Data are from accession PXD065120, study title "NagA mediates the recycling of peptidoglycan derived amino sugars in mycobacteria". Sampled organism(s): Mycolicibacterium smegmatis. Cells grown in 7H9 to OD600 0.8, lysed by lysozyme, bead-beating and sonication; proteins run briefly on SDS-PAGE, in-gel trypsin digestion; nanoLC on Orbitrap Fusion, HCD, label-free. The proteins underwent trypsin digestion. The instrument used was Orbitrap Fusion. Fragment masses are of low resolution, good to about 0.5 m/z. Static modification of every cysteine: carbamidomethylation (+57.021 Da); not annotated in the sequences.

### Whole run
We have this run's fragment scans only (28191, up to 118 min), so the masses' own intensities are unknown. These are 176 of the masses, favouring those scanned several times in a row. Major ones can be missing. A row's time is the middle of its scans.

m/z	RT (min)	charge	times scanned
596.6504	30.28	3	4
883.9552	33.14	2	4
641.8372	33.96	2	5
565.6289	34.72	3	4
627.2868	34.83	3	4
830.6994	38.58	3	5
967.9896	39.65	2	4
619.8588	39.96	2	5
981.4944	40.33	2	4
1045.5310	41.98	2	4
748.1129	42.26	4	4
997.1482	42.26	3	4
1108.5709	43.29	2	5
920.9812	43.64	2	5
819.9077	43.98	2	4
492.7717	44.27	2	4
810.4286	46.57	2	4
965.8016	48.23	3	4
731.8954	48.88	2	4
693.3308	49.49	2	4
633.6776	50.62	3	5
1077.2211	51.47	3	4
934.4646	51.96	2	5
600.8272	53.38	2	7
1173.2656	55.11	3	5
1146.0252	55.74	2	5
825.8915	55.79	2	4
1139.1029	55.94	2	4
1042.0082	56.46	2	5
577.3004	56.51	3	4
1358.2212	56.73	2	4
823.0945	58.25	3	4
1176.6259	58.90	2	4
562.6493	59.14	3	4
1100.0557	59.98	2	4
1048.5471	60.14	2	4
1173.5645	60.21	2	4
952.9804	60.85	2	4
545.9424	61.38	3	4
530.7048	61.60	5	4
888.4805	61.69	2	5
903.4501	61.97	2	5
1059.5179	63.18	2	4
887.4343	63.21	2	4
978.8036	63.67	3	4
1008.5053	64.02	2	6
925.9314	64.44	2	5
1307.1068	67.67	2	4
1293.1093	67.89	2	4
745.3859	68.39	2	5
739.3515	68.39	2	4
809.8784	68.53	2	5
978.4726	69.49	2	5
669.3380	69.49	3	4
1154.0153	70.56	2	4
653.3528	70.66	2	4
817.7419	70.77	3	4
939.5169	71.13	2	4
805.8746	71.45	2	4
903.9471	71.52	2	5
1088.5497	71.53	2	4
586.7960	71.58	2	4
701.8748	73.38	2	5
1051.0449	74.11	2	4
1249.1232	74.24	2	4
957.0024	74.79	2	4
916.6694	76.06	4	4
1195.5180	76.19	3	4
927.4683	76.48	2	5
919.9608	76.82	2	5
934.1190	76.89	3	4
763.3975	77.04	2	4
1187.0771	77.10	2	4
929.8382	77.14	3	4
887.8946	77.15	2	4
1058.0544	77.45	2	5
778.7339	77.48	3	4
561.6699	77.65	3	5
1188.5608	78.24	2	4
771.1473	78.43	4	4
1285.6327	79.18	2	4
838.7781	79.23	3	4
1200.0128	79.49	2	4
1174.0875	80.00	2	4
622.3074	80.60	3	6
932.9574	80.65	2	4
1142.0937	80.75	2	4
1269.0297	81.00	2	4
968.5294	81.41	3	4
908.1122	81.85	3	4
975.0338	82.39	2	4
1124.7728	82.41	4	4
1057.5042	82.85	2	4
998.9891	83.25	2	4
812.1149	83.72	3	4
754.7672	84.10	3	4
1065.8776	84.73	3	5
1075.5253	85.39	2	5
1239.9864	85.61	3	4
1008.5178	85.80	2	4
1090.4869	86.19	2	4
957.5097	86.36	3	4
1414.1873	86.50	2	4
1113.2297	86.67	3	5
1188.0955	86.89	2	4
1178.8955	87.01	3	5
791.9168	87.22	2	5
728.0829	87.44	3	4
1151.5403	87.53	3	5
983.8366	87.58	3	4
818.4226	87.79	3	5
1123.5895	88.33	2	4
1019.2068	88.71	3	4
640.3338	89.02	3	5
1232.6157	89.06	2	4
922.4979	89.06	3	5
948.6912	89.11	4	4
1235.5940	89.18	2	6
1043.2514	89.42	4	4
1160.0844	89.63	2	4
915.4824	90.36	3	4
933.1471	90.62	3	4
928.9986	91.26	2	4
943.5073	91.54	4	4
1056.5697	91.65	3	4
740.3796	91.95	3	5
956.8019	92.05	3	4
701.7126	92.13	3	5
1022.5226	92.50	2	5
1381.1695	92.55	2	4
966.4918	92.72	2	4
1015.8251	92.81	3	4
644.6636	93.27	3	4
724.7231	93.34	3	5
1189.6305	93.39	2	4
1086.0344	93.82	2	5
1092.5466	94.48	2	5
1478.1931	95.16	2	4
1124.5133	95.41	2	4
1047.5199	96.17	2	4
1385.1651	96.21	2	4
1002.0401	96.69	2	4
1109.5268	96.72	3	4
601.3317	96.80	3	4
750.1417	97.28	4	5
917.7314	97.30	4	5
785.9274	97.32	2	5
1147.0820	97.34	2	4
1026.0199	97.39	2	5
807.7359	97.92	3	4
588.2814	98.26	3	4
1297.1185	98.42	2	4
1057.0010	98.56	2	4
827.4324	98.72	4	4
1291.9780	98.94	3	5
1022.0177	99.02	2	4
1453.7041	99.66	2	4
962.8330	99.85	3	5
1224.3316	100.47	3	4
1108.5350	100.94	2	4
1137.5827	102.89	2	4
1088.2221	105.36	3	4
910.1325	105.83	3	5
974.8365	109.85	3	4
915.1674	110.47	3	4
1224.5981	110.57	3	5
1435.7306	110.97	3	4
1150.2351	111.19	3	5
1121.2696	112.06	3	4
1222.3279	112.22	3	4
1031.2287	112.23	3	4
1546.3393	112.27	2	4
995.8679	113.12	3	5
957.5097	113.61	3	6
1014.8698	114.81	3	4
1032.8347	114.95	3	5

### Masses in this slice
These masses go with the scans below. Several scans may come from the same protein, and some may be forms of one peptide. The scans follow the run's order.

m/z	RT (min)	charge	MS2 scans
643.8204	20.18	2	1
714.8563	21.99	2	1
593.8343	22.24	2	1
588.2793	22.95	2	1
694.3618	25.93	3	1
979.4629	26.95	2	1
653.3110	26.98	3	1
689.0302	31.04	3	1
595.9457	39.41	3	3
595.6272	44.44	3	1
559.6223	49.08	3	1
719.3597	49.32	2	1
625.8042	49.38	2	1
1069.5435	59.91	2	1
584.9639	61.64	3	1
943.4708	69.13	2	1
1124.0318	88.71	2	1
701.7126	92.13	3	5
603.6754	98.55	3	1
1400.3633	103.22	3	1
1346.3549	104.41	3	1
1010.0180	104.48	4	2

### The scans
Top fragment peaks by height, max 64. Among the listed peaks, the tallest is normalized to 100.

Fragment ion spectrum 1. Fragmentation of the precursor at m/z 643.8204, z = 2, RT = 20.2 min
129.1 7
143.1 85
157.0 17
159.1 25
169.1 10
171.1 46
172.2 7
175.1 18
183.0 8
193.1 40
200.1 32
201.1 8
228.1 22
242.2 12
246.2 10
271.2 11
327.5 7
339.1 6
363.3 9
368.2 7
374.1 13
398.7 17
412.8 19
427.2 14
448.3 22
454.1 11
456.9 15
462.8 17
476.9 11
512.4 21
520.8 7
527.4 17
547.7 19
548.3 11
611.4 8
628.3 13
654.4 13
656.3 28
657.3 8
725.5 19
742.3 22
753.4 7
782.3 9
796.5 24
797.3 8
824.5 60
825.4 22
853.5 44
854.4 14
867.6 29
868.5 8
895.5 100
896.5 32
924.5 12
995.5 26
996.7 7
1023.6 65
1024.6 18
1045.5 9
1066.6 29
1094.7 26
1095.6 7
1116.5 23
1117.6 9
Possible identities: {"AVAEREPAAQASS": "99%"}
Protein: Chorismate synthase (aroC, A0QWQ9)
Explained peaks:
143.1	a2
171.1	b2
175.1	y2-18
193.1	y2
242.2	b3
246.2	y3-18
368.2	b7-18^2
412.8	b8^2
448.3	b9^2
512.4	b10^2
527.4	b5
656.3	b6
657.3	b6 13C
742.3	y8-18
753.4	b7
796.5	a8
824.5	b8
825.4	b8 13C
895.5	b9
896.5	b9 13C
995.5	a10
1023.6	b10
1024.6	b10 13C
1045.5	y10
1094.7	b11
1095.6	b11 13C
1116.5	y11
1117.6	y11 13C

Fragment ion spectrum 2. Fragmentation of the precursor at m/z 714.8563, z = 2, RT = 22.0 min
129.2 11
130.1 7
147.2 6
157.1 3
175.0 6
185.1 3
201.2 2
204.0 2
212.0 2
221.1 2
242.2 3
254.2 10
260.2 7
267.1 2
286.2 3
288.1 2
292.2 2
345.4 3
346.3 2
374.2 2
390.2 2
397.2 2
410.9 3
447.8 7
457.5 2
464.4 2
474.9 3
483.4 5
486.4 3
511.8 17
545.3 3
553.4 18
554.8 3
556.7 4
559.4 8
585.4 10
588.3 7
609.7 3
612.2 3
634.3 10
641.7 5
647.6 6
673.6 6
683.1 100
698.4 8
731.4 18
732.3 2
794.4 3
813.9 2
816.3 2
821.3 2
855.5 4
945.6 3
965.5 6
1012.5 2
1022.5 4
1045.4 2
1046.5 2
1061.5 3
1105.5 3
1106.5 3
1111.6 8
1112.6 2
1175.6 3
Possible identities: {"PRPGHADYAGM(+15.99)LK": "99%"}
Protein: Chorismate synthase (aroC, A0QWQ9)
Explained peaks:
129.2	y1-18
147.2	y1
242.2	y2-18
254.2	b2
260.2	y2
464.4	y4
545.3	b5
585.4	b11^2
698.4	y6
731.4	b7
732.3	b7 13C
965.5	b9
1022.5	b10
1061.5	y10-17
1175.6	y11

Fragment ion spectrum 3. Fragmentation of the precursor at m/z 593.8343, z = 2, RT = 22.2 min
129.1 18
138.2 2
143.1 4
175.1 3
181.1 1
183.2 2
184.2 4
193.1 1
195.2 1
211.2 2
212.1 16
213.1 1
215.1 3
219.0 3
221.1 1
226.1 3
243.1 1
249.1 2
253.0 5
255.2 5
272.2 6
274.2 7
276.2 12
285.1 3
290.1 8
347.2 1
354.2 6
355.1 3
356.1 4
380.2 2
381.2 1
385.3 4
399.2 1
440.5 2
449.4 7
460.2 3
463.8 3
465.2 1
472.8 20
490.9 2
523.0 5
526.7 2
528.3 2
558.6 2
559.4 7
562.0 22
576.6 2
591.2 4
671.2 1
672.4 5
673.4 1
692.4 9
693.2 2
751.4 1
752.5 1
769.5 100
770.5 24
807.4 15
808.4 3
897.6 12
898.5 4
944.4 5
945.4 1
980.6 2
Possible identities: {"AAM(+15.99)KPISTVPR": "99%"}
Protein: Chorismate synthase (aroC, A0QWQ9)
Explained peaks:
143.1	b2
175.1	y1
255.2	y2-17
290.1	b3
354.2	y3-17
385.3	y7^2
523.0	y9^2
559.4	y5
672.4	y6
673.4	y6 13C
769.5	y7
770.5	y7 13C
897.6	y8

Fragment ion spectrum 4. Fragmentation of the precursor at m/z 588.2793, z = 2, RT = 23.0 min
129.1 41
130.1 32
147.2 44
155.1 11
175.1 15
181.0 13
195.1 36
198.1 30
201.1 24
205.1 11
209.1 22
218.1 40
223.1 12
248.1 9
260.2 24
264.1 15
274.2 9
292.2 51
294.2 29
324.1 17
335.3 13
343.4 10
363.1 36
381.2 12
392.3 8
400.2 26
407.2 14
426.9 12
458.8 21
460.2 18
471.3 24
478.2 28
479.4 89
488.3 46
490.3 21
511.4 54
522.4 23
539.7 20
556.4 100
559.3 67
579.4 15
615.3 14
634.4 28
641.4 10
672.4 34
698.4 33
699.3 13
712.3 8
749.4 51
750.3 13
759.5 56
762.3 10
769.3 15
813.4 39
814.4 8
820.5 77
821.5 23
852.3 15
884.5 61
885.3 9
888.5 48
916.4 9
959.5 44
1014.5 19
Compared with scan 2, the neutral mass is about 253.15 Da lighter. The peaks in common include scan 2's y1, y2 and y6. Shifted by that mass: scan 2's b5 to 292.2 (b3 here), b7 to 478.2 (b5 here), b9 to 712.3 (b7 here), b10 to 769.3 (b8 here).
Possible identities: {"PGHADYAGM(+15.99)LK": "99%"}
Protein: Chorismate synthase (aroC, A0QWQ9)
Explained peaks:
129.1	y1-18
147.2	y1
155.1	b2
260.2	y2
274.2	b3-18
292.2	b3
335.3	a4
363.1	b4
407.2	y3
460.2	b5-18
478.2	b5
511.4	y9^2
579.4	precursor-18^2
641.4	b6
698.4	y6
699.3	y6 13C
712.3	b7
769.3	b8
813.4	y7
814.4	y7 13C
884.5	y8
885.3	y8 13C
916.4	b9

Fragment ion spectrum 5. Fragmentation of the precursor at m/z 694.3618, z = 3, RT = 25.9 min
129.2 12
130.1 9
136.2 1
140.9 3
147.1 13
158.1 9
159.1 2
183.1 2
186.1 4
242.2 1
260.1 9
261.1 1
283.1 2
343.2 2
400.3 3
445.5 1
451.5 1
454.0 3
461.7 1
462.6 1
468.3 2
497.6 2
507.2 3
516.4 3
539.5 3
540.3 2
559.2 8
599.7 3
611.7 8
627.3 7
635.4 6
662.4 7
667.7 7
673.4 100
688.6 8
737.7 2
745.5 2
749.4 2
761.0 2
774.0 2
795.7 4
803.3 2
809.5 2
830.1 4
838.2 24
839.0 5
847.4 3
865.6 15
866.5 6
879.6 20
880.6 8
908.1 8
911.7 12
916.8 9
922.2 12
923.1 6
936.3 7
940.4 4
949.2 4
Relative to scan 2, the neutral mass is about 652.37 Da heavier. Shared peaks include that scan's y1 and y2. Shifted by that mass, divided by the ion's charge: scan 2's b11^2 to 911.7 (b17^2 here).
Possible identities: {"NAPLTRPRPGHADYAGM(+15.99)LK": "99%"}
Protein: Chorismate synthase (aroC, A0QWQ9)
Explained peaks:
129.2	y1-18
147.1	y1
158.1	a2
186.1	b2
260.1	y2
283.1	b3
559.2	b16^3
688.6	precursor-18^3
809.5	b15^2
838.2	b16^2
911.7	b17^2

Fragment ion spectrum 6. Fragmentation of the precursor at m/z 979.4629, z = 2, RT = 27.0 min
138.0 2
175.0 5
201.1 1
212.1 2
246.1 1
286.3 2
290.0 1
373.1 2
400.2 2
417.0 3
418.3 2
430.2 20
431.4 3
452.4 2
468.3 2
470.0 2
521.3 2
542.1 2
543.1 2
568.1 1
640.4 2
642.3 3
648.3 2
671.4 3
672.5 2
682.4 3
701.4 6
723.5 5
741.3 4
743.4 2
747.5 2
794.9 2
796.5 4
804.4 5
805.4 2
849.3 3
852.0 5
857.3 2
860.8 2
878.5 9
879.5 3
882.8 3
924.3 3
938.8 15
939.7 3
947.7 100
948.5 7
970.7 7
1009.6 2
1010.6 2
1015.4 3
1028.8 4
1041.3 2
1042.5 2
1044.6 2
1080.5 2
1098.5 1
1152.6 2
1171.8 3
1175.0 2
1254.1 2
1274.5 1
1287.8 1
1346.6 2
Possible identities: {"RGSVAHDEM(+15.99)YPGPDGVVR": "90%"}
Protein: Chorismate synthase (aroC, A0QWQ9)
Explained peaks:
175.0	y1
430.2	y4
431.4	y4 13C
642.3	y6
682.4	y7-17
723.5	b7
796.5	y8

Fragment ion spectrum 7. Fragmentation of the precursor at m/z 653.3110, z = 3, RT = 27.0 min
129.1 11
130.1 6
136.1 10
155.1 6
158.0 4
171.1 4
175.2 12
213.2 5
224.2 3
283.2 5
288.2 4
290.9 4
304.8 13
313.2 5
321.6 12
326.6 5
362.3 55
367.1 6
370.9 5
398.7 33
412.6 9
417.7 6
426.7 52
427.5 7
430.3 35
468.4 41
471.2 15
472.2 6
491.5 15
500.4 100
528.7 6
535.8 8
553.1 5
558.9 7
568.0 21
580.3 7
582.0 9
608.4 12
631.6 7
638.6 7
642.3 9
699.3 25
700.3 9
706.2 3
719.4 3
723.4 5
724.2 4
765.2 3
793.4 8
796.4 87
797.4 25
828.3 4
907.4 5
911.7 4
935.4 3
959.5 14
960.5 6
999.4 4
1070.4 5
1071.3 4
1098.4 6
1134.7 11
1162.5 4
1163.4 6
Same neutral mass as scan 6, at another charge and at about the same time. The peaks in common include scan 6's b7, y1, y4, y6 and y8.
Possible identities: {"RGSVAHDEM(+15.99)YPGPDGVVR": "99%"}
Protein: Chorismate synthase (aroC, A0QWQ9)
Explained peaks:
129.1	a1
136.1	imm(Y)
175.2	y1
283.2	b3-18
304.8	b6^2
321.6	y6^2
362.3	b7^2
398.7	y8^2
426.7	b8^2
430.3	y4
471.2	b5 or y9-18^2
500.4	b9^2
580.3	a6
582.0	b10^2
608.4	b6
642.3	y6
699.3	y7
700.3	y7 13C
723.4	b7
793.4	b15^2
796.4	y8
797.4	y8 13C
959.5	y9
960.5	y9 13C
999.4	b9
1162.5	b10

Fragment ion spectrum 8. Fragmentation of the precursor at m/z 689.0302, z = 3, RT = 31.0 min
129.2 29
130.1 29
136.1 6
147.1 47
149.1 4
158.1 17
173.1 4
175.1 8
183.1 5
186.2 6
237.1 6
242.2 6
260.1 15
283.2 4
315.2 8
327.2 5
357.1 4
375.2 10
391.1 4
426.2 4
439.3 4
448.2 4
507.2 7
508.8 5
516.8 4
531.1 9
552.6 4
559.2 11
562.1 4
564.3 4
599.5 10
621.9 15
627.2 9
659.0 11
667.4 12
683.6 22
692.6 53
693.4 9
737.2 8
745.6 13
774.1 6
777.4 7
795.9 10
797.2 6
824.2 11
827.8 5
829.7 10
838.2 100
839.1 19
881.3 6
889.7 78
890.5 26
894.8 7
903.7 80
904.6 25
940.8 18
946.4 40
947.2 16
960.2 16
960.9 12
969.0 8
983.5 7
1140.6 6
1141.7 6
Relative to scan 5, this peptide measures about 15.99 Da lighter. Shared peaks include scan 5's b2, b3, b16^2, b16^3, y1 and y2. Shifted by that mass, divided by the ion's charge: scan 5's b17^2 to 903.7.
Possible identities: {"NAPLTRPRPGHADYAGMLK": "99%"}
Protein: Chorismate synthase (aroC, A0QWQ9)
Explained peaks:
129.2	y1-18
136.1	imm(Y)
147.1	y1
158.1	a2
186.2	b2
242.2	y2-18
260.1	y2
283.2	b3
327.2	b6^2
391.1	y3
448.2	y4
531.1	b10^2
559.2	b16^3
599.5	b11^2
692.6	b13^2
774.1	b14^2
797.2	y7
838.2	b16^2
903.7	b17^2
940.8	y17^2
960.2	b18^2

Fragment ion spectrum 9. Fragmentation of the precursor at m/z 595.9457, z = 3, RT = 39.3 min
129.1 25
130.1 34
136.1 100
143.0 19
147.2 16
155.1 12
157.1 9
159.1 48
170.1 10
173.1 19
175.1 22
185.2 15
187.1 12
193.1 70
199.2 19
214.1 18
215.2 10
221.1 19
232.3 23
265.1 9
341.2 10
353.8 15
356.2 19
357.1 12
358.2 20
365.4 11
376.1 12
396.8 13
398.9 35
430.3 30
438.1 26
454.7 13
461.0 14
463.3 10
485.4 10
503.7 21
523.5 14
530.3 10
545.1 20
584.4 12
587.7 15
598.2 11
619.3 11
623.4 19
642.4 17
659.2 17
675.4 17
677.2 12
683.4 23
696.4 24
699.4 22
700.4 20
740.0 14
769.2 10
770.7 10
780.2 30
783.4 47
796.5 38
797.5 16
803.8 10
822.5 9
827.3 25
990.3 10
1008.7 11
Compared with scan 7, this peptide measures about 172.10 Da lighter. The peaks in common include scan 7's y1, y4, y6, y7, y8 and y8^2. Moved by the same mass: scan 7's b9 to 827.3 (b8 here), b10 to 990.3 (b9 here).
Possible identities: {"GSVAHDEMYPGPDGVVR": "99%"}
Protein: Chorismate synthase (aroC, A0QWQ9)
Explained peaks:
136.1	imm(Y)
157.1	y1-18
175.1	y1
187.1	y3^2
398.9	y8^2
430.3	y4
642.4	y6
699.4	y7
796.5	y8
797.5	y8 13C
827.3	b8
990.3	b9

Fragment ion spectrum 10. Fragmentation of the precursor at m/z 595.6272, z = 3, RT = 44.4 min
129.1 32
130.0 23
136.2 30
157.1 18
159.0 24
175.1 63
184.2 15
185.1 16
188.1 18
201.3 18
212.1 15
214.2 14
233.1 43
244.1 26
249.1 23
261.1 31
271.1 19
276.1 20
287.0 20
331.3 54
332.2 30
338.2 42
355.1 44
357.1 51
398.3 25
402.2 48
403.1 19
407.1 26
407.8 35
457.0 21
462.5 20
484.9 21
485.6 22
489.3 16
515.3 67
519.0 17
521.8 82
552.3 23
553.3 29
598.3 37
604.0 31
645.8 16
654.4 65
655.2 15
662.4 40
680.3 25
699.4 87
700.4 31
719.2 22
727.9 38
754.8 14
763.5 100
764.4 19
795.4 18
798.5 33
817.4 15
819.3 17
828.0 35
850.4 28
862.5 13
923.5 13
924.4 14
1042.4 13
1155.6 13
Possible identities: {"M(+15.99)KFEQDQVTM(+15.99)LAGVR": "99%"}
Protein: Chorismate synthase (aroC, A0QWQ9)
Explained peaks:
175.1	y1
212.1	b3^2
276.1	b2
331.3	y3
398.3	b6^2
402.2	y4
462.5	b7^2
515.3	y5
552.3	b4
553.3	y10^2 or b9-18^2
662.4	y6
680.3	b5
727.9	b12^2
763.5	y7
764.4	y7 13C
795.4	b6
819.3	y14^2
862.5	y8
923.5	b7

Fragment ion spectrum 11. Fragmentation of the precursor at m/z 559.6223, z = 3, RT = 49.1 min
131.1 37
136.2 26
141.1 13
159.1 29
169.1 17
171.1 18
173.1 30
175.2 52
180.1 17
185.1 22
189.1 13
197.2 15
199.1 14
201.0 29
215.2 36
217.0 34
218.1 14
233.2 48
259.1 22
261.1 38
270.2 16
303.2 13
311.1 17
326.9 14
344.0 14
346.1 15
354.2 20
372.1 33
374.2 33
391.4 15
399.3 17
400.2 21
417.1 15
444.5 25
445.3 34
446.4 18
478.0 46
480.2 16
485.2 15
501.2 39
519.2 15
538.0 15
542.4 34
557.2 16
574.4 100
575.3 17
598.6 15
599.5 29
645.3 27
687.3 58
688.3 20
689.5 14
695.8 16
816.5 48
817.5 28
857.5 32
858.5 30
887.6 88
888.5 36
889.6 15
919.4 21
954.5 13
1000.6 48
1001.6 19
Possible identities: {"ASEELM(+15.99)IAEIEAAKR": "99%"}
Protein: Chorismate synthase (aroC, A0QWQ9)
Explained peaks:
131.1	a2
141.1	b2-18
159.1	b2
175.2	y1
270.2	b3-18
303.2	y2
374.2	y3
417.1	b4
444.5	y8^2
445.3	y4
501.2	y9^2
574.4	y5 or y10^2
687.3	y6
688.3	y6 13C
816.5	y7
817.5	y7 13C
887.6	y8
888.5	y8 13C
1000.6	y9
1001.6	y9 13C

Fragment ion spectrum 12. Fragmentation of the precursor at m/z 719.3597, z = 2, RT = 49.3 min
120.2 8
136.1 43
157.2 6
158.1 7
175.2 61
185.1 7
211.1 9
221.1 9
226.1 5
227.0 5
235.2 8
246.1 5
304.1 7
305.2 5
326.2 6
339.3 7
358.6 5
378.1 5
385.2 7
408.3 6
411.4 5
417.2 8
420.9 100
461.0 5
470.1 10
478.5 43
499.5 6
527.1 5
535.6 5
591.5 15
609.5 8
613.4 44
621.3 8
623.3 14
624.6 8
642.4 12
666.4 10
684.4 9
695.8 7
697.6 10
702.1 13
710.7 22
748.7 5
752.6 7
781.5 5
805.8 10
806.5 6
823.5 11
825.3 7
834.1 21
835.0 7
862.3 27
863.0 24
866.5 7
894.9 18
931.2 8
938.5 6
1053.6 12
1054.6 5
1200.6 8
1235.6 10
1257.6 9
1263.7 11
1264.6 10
Possible identities: {"YGFDDARPVLER": "99%"}
Protein: Chorismate synthase (aroC, A0QWQ9)
Explained peaks:
120.2	imm(F)
157.2	y1-18
158.1	y1-17
175.2	y1
221.1	b2
304.1	y2
385.2	y6^2
417.2	y3
420.9	y7^2
478.5	y8^2
499.5	y4-17
609.5	y10^2
613.4	y5
752.6	y6-17
823.5	y7-17
825.3	b7
938.5	y8-17
1053.6	y9-17
1054.6	y9-17 13C
1200.6	y10-17
1235.6	a11
1257.6	y11-17
1263.7	b11
1264.6	b11 13C

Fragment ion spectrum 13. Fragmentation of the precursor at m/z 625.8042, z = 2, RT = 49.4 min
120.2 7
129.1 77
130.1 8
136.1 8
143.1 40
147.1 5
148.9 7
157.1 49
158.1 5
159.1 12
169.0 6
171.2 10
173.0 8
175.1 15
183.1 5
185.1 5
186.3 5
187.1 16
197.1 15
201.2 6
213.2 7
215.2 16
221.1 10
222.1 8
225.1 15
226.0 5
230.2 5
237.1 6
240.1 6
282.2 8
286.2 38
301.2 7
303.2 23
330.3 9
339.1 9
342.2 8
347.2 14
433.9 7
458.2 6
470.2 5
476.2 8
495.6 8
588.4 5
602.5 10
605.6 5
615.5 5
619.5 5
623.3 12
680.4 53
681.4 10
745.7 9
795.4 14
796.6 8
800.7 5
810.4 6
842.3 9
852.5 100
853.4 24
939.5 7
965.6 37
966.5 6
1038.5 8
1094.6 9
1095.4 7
Possible identities: {"GVEIGDGFETAR": "99%"}
Protein: Chorismate synthase (aroC, A0QWQ9)
Explained peaks:
120.2	imm(F)
129.1	a2
157.1	b2
175.1	y1
286.2	b3
330.3	y3-17
347.2	y3
458.2	y4-18
476.2	y4
623.3	y5
680.4	y6
681.4	y6 13C
795.4	y7
796.6	y7 13C
852.5	y8
853.4	y8 13C
965.6	y9
966.5	y9 13C
1094.6	y10
1095.4	y10 13C

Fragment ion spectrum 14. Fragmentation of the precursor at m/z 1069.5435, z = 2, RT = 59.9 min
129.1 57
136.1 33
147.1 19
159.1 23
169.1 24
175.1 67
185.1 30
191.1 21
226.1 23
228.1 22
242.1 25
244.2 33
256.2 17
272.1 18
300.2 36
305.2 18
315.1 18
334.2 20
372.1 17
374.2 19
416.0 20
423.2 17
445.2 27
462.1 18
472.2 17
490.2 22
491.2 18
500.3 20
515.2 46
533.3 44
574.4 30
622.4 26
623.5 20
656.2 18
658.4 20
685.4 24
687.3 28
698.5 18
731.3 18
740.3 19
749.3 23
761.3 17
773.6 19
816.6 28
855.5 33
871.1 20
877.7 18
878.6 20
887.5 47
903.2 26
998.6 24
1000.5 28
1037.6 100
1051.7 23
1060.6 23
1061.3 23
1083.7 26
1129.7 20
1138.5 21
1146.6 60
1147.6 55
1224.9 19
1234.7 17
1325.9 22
Against scan 11, this peptide measures about 461.23 Da heavier. Shared peaks include that scan's y1, y3, y6, y7, y8 and y9.
Possible identities: {"AFDKASEELM(+15.99)IAEIEAAKR": "99%"}
Protein: Chorismate synthase (aroC, A0QWQ9)
Explained peaks:
175.1	y1
191.1	a2
334.2	b3
374.2	y3
445.2	b4-17 or y4
515.2	b5-18
533.3	b5
574.4	y5
687.3	y6
731.3	b7-18
749.3	b7
816.6	y7
887.5	y8
903.2	y16^2
1000.5	y9
1060.6	precursor-18^2
1138.5	b10
1147.6	y10

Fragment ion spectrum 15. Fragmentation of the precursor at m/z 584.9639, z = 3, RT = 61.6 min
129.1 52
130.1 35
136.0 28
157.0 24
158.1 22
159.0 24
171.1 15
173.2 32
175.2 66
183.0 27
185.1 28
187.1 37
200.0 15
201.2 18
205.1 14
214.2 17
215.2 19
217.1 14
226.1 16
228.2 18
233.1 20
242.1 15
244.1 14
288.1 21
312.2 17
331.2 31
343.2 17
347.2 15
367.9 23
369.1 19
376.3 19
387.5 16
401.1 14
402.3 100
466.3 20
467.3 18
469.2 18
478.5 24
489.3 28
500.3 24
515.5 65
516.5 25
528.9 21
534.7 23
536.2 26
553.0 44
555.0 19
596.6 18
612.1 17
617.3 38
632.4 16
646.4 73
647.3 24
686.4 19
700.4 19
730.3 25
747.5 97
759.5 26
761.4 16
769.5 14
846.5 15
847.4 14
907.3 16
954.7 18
Against scan 10, the neutral mass is about 31.99 Da lighter. Recurring here: scan 10's y1, y3, y4 and y5.
Possible identities: {"MKFEQDQVTMLAGVR": "98%"}
Protein: Chorismate synthase (aroC, A0QWQ9)
Explained peaks:
175.2	y1
331.2	y3
402.3	y4
515.5	y5
516.5	y5 13C
536.2	b4
646.4	y6
747.5	y7 or y13^2
761.4	b6-18
846.5	y8

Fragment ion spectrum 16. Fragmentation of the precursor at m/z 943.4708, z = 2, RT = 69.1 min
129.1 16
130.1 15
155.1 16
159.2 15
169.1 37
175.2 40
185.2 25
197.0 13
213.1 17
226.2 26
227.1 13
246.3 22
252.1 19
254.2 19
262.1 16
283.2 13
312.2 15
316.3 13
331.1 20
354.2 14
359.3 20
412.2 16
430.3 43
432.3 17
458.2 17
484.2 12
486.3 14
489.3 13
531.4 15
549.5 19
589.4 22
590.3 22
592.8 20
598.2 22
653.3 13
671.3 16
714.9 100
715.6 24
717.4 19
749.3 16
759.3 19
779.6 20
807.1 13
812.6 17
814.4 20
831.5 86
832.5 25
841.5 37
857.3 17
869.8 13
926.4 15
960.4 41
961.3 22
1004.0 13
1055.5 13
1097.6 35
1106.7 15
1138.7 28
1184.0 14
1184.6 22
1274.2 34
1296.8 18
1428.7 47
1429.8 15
Possible identities: {"GFGPVPFSHEPNQGFLR": "99%"}
Protein: DUF3151 domain-containing protein (MSMEI_0738, I7FE87)
Explained peaks:
175.2	y1
262.1	b3
331.1	a4
359.3	b4
430.3	a5
458.2	b5
549.5	y9^2
592.8	y10^2
714.9	y12^2
717.4	y6-17
814.4	y7-17
831.5	y7
832.5	y7 13C
841.5	y15^2
926.4	b9
960.4	y8
961.3	y8 13C
1055.5	b10
1097.6	y9
1184.6	y10
1428.7	y12
1429.8	y12 13C

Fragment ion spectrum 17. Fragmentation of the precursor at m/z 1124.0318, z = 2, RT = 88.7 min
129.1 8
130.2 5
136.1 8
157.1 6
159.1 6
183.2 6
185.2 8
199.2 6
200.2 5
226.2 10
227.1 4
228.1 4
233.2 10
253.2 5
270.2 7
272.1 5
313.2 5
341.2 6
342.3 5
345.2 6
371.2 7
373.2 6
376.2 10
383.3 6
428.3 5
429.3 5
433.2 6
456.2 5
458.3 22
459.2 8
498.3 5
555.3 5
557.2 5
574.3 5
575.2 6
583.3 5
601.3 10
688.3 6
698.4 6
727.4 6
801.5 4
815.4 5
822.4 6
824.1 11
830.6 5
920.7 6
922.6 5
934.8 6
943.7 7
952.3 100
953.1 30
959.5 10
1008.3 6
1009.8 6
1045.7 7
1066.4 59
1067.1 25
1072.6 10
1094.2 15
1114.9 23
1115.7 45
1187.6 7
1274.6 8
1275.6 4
Possible identities: {"PYDGPAPQFSDLSAIDDSPVR": "99%"}
Protein: Chorismate synthase (aroC, A0QWQ9)
Explained peaks:
136.1	imm(Y)
157.1	y1-18
233.2	a2
371.2	y3
376.2	b3
433.2	b4
458.3	y4
459.2	y4 13C
555.3	y5-18
583.3	b6-18
601.3	b6
688.3	y6
698.4	b7
801.5	y7
824.1	y15^2
959.5	y9
1066.4	y20-18^2
1072.6	y10
1114.9	precursor-18^2
1187.6	y11
1274.6	y12
1275.6	y12 13C

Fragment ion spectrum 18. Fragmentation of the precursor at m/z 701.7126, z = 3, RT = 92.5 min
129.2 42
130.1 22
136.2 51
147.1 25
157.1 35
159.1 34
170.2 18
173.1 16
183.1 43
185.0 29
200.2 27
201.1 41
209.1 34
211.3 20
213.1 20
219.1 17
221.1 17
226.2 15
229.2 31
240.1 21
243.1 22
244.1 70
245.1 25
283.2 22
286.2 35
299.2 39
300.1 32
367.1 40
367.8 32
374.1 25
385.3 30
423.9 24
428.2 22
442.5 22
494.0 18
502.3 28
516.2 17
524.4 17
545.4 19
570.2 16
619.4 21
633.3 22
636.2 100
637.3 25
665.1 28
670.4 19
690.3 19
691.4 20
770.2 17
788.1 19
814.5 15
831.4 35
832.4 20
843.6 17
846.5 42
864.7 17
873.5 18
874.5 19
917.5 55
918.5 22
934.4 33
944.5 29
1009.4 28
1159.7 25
Possible identities: {"HGLTLGGPIAIEIGNTEWPK": "99%"}
Protein: Chorismate synthase (aroC, A0QWQ9)
Explained peaks:
129.2	y1-18
147.1	y1
159.1	imm(W)
226.2	y2-18
244.1	y2
367.1	b8^2
423.9	b9^2
636.2	b7
637.3	b7 13C
831.4	y7
832.4	y7 13C
846.5	b9
917.5	b10
918.5	b10 13C
944.5	y8
1159.7	b12

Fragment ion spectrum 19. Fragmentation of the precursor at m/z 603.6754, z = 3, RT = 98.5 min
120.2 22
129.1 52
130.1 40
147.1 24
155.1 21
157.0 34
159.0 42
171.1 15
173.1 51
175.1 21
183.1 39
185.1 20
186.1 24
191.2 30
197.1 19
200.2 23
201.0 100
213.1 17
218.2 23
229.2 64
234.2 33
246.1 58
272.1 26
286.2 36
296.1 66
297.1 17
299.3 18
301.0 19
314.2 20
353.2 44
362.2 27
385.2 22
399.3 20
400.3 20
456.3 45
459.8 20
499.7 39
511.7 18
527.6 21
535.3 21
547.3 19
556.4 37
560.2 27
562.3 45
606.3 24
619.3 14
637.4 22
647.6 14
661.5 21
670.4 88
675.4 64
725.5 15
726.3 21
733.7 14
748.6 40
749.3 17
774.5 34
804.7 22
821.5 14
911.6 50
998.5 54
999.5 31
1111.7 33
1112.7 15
Possible identities: {"EALGVEVLSHVISIGASK": "99%"}
Protein: Chorismate synthase (aroC, A0QWQ9)
Explained peaks:
129.1	y1-18
147.1	y1
173.1	a2
183.1	b2-18
201.0	b2
234.2	y2
286.2	a3
314.2	b3
353.2	b4-18
362.2	y4
456.3	y9^2
499.7	y10^2
547.3	y11-18^2
556.4	y11^2
562.3	y6
606.3	y12^2
661.5	y13-18^2
670.4	y13^2
675.4	y7
748.6	y15^2
774.5	y8
911.6	y9
998.5	y10
999.5	y10 13C
1111.7	y11
1112.7	y11 13C

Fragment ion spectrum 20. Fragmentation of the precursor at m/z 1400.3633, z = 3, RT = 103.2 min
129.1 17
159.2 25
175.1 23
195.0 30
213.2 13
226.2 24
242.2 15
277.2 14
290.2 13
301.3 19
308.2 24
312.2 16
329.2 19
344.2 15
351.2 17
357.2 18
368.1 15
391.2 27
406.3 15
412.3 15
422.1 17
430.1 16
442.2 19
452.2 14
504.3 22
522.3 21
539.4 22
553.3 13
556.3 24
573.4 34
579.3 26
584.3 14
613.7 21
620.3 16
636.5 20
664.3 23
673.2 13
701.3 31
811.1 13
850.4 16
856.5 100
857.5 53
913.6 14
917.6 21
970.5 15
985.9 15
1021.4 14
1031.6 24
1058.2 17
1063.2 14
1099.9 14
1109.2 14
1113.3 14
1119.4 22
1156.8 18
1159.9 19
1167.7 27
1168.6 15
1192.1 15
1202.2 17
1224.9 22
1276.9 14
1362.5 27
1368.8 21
Possible identities: {"HGLTLGGPIAIEIGNTEWPKWESVM(+15.99)SPDPVDPADLDVAR": "90%"}
Protein: Chorismate synthase (aroC, A0QWQ9)
Explained peaks:
159.2	imm(W)
175.1	y1
195.0	b2
290.2	b3-18 or b6^2
308.2	b3
391.2	b4-18
504.3	b5-18
522.3	b5
556.3	y5-17
573.4	y5
579.3	b6
636.5	b7
856.5	y8
857.5	y8 13C
917.6	b10
1058.2	y19^2
1167.7	y11
1168.6	y11 13C

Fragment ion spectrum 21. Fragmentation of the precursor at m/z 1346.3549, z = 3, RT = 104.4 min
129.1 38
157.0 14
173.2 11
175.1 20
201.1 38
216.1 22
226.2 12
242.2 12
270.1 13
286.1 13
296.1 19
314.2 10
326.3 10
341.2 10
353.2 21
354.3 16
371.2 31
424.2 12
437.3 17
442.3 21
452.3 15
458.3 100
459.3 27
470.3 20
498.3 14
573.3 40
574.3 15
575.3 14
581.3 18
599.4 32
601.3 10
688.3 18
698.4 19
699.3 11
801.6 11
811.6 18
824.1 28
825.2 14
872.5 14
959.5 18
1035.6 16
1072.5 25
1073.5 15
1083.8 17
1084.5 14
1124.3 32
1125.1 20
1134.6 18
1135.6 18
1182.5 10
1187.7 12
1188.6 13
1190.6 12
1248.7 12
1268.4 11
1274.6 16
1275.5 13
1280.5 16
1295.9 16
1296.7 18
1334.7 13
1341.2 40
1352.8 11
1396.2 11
Against scan 17, this peptide measures about 1789.99 Da heavier. The peaks in common include scan 17's y4, y6, y9, y10, y11 and y12.
Possible identities: {"EALGVEVLSHVISIGASKPYDGPAPQFSDLSAIDDSPVR": "99%"}
Protein: Chorismate synthase (aroC, A0QWQ9)
Explained peaks:
173.2	a2
175.1	y1
201.1	b2
296.1	b3-18
314.2	b3
353.2	b4-18 or y3-18
371.2	y3 or b4
442.3	a5
452.3	b5-18
458.3	y4
459.3	y4 13C
470.3	b5
573.3	y5
574.3	y5 13C
581.3	b6-18
599.4	b6
688.3	y6
698.4	b7
699.3	b7 13C
872.5	y8
959.5	y9
1035.6	b10
1072.5	y10
1073.5	y10 13C
1083.8	b21^2
1124.3	y21^2
1134.6	b11
1187.7	y11
1274.6	y12
1275.5	y12 13C
1295.9	y25^2
1334.7	b13

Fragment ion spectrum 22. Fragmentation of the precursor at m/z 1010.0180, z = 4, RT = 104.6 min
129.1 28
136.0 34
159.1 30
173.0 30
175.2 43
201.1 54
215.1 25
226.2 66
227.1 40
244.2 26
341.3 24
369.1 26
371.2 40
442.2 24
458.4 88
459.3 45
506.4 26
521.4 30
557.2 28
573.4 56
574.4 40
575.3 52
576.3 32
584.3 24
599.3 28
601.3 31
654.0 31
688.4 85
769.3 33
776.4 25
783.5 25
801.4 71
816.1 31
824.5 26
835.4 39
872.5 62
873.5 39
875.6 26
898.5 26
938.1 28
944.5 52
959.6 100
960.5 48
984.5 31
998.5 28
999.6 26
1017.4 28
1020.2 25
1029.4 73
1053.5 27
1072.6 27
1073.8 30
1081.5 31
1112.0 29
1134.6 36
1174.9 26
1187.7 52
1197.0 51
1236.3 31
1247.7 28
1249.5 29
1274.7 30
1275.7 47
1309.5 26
Same neutral mass as scan 21, in a different charge state and at about the same time. Recurring here: that scan's y4, y5, y6, y8, y9, y10, y11 and y12.
Possible identities: {"EALGVEVLSHVISIGASKPYDGPAPQFSDLSAIDDSPVR": "90%"}
Protein: Chorismate synthase (aroC, A0QWQ9)
Explained peaks:
136.0	imm(Y)
175.2	y1
201.1	b2
371.2	b4 or y3
458.4	y4
573.4	y5
599.3	b6
688.4	y6
783.5	a8 or y7-18
801.4	y7
872.5	y8
873.5	y8 13C
898.5	b9
944.5	b19^2
959.6	y9
960.5	y9 13C
1072.6	y10
1134.6	b11
1187.7	y11
1247.7	b12
1274.7	y12

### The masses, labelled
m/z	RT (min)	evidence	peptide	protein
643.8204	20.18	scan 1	AVAEREPAAQASS	aroC
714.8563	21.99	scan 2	PRPGHADYAGM(+15.99)LK	aroC
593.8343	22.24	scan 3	AAM(+15.99)KPISTVPR	aroC
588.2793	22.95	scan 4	PGHADYAGM(+15.99)LK	aroC
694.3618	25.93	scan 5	NAPLTRPRPGHADYAGM(+15.99)LK	aroC
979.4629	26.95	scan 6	RGSVAHDEM(+15.99)YPGPDGVVR	aroC
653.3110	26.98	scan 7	RGSVAHDEM(+15.99)YPGPDGVVR	aroC
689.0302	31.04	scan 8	NAPLTRPRPGHADYAGMLK	aroC
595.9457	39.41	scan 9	GSVAHDEMYPGPDGVVR	aroC
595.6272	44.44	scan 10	M(+15.99)KFEQDQVTM(+15.99)LAGVR	aroC
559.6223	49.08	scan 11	ASEELM(+15.99)IAEIEAAKR	aroC
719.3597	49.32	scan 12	YGFDDARPVLER	aroC
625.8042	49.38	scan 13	GVEIGDGFETAR	aroC
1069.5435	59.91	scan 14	AFDKASEELM(+15.99)IAEIEAAKR	aroC
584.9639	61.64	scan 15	MKFEQDQVTMLAGVR	aroC
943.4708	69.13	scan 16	GFGPVPFSHEPNQGFLR	DUF3151 domain-containing protein (I7FE87)
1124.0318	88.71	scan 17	PYDGPAPQFSDLSAIDDSPVR	aroC
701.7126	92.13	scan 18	HGLTLGGPIAIEIGNTEWPK	aroC
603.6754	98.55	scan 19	EALGVEVLSHVISIGASK	aroC
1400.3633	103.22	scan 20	HGLTLGGPIAIEIGNTEWPKWESVM(+15.99)SPDPVDPADLDVAR	aroC
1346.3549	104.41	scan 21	EALGVEVLSHVISIGASKPYDGPAPQFSDLSAIDDSPVR	aroC
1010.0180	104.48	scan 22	EALGVEVLSHVISIGASKPYDGPAPQFSDLSAIDDSPVR	aroC

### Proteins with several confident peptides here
- Scans 1, 2, 3, 4, 5, 6, 7, 8, 9, 10, 11, 12, 13, 14, 15, 17, 18, 19, 20, 21 and 22: 17 peptides of Chorismate synthase (aroC, A0QWQ9). These scans cover residues 50-134, 156-213, 259-270, 272-289, 311-321 and 387-399 of its 399 residues.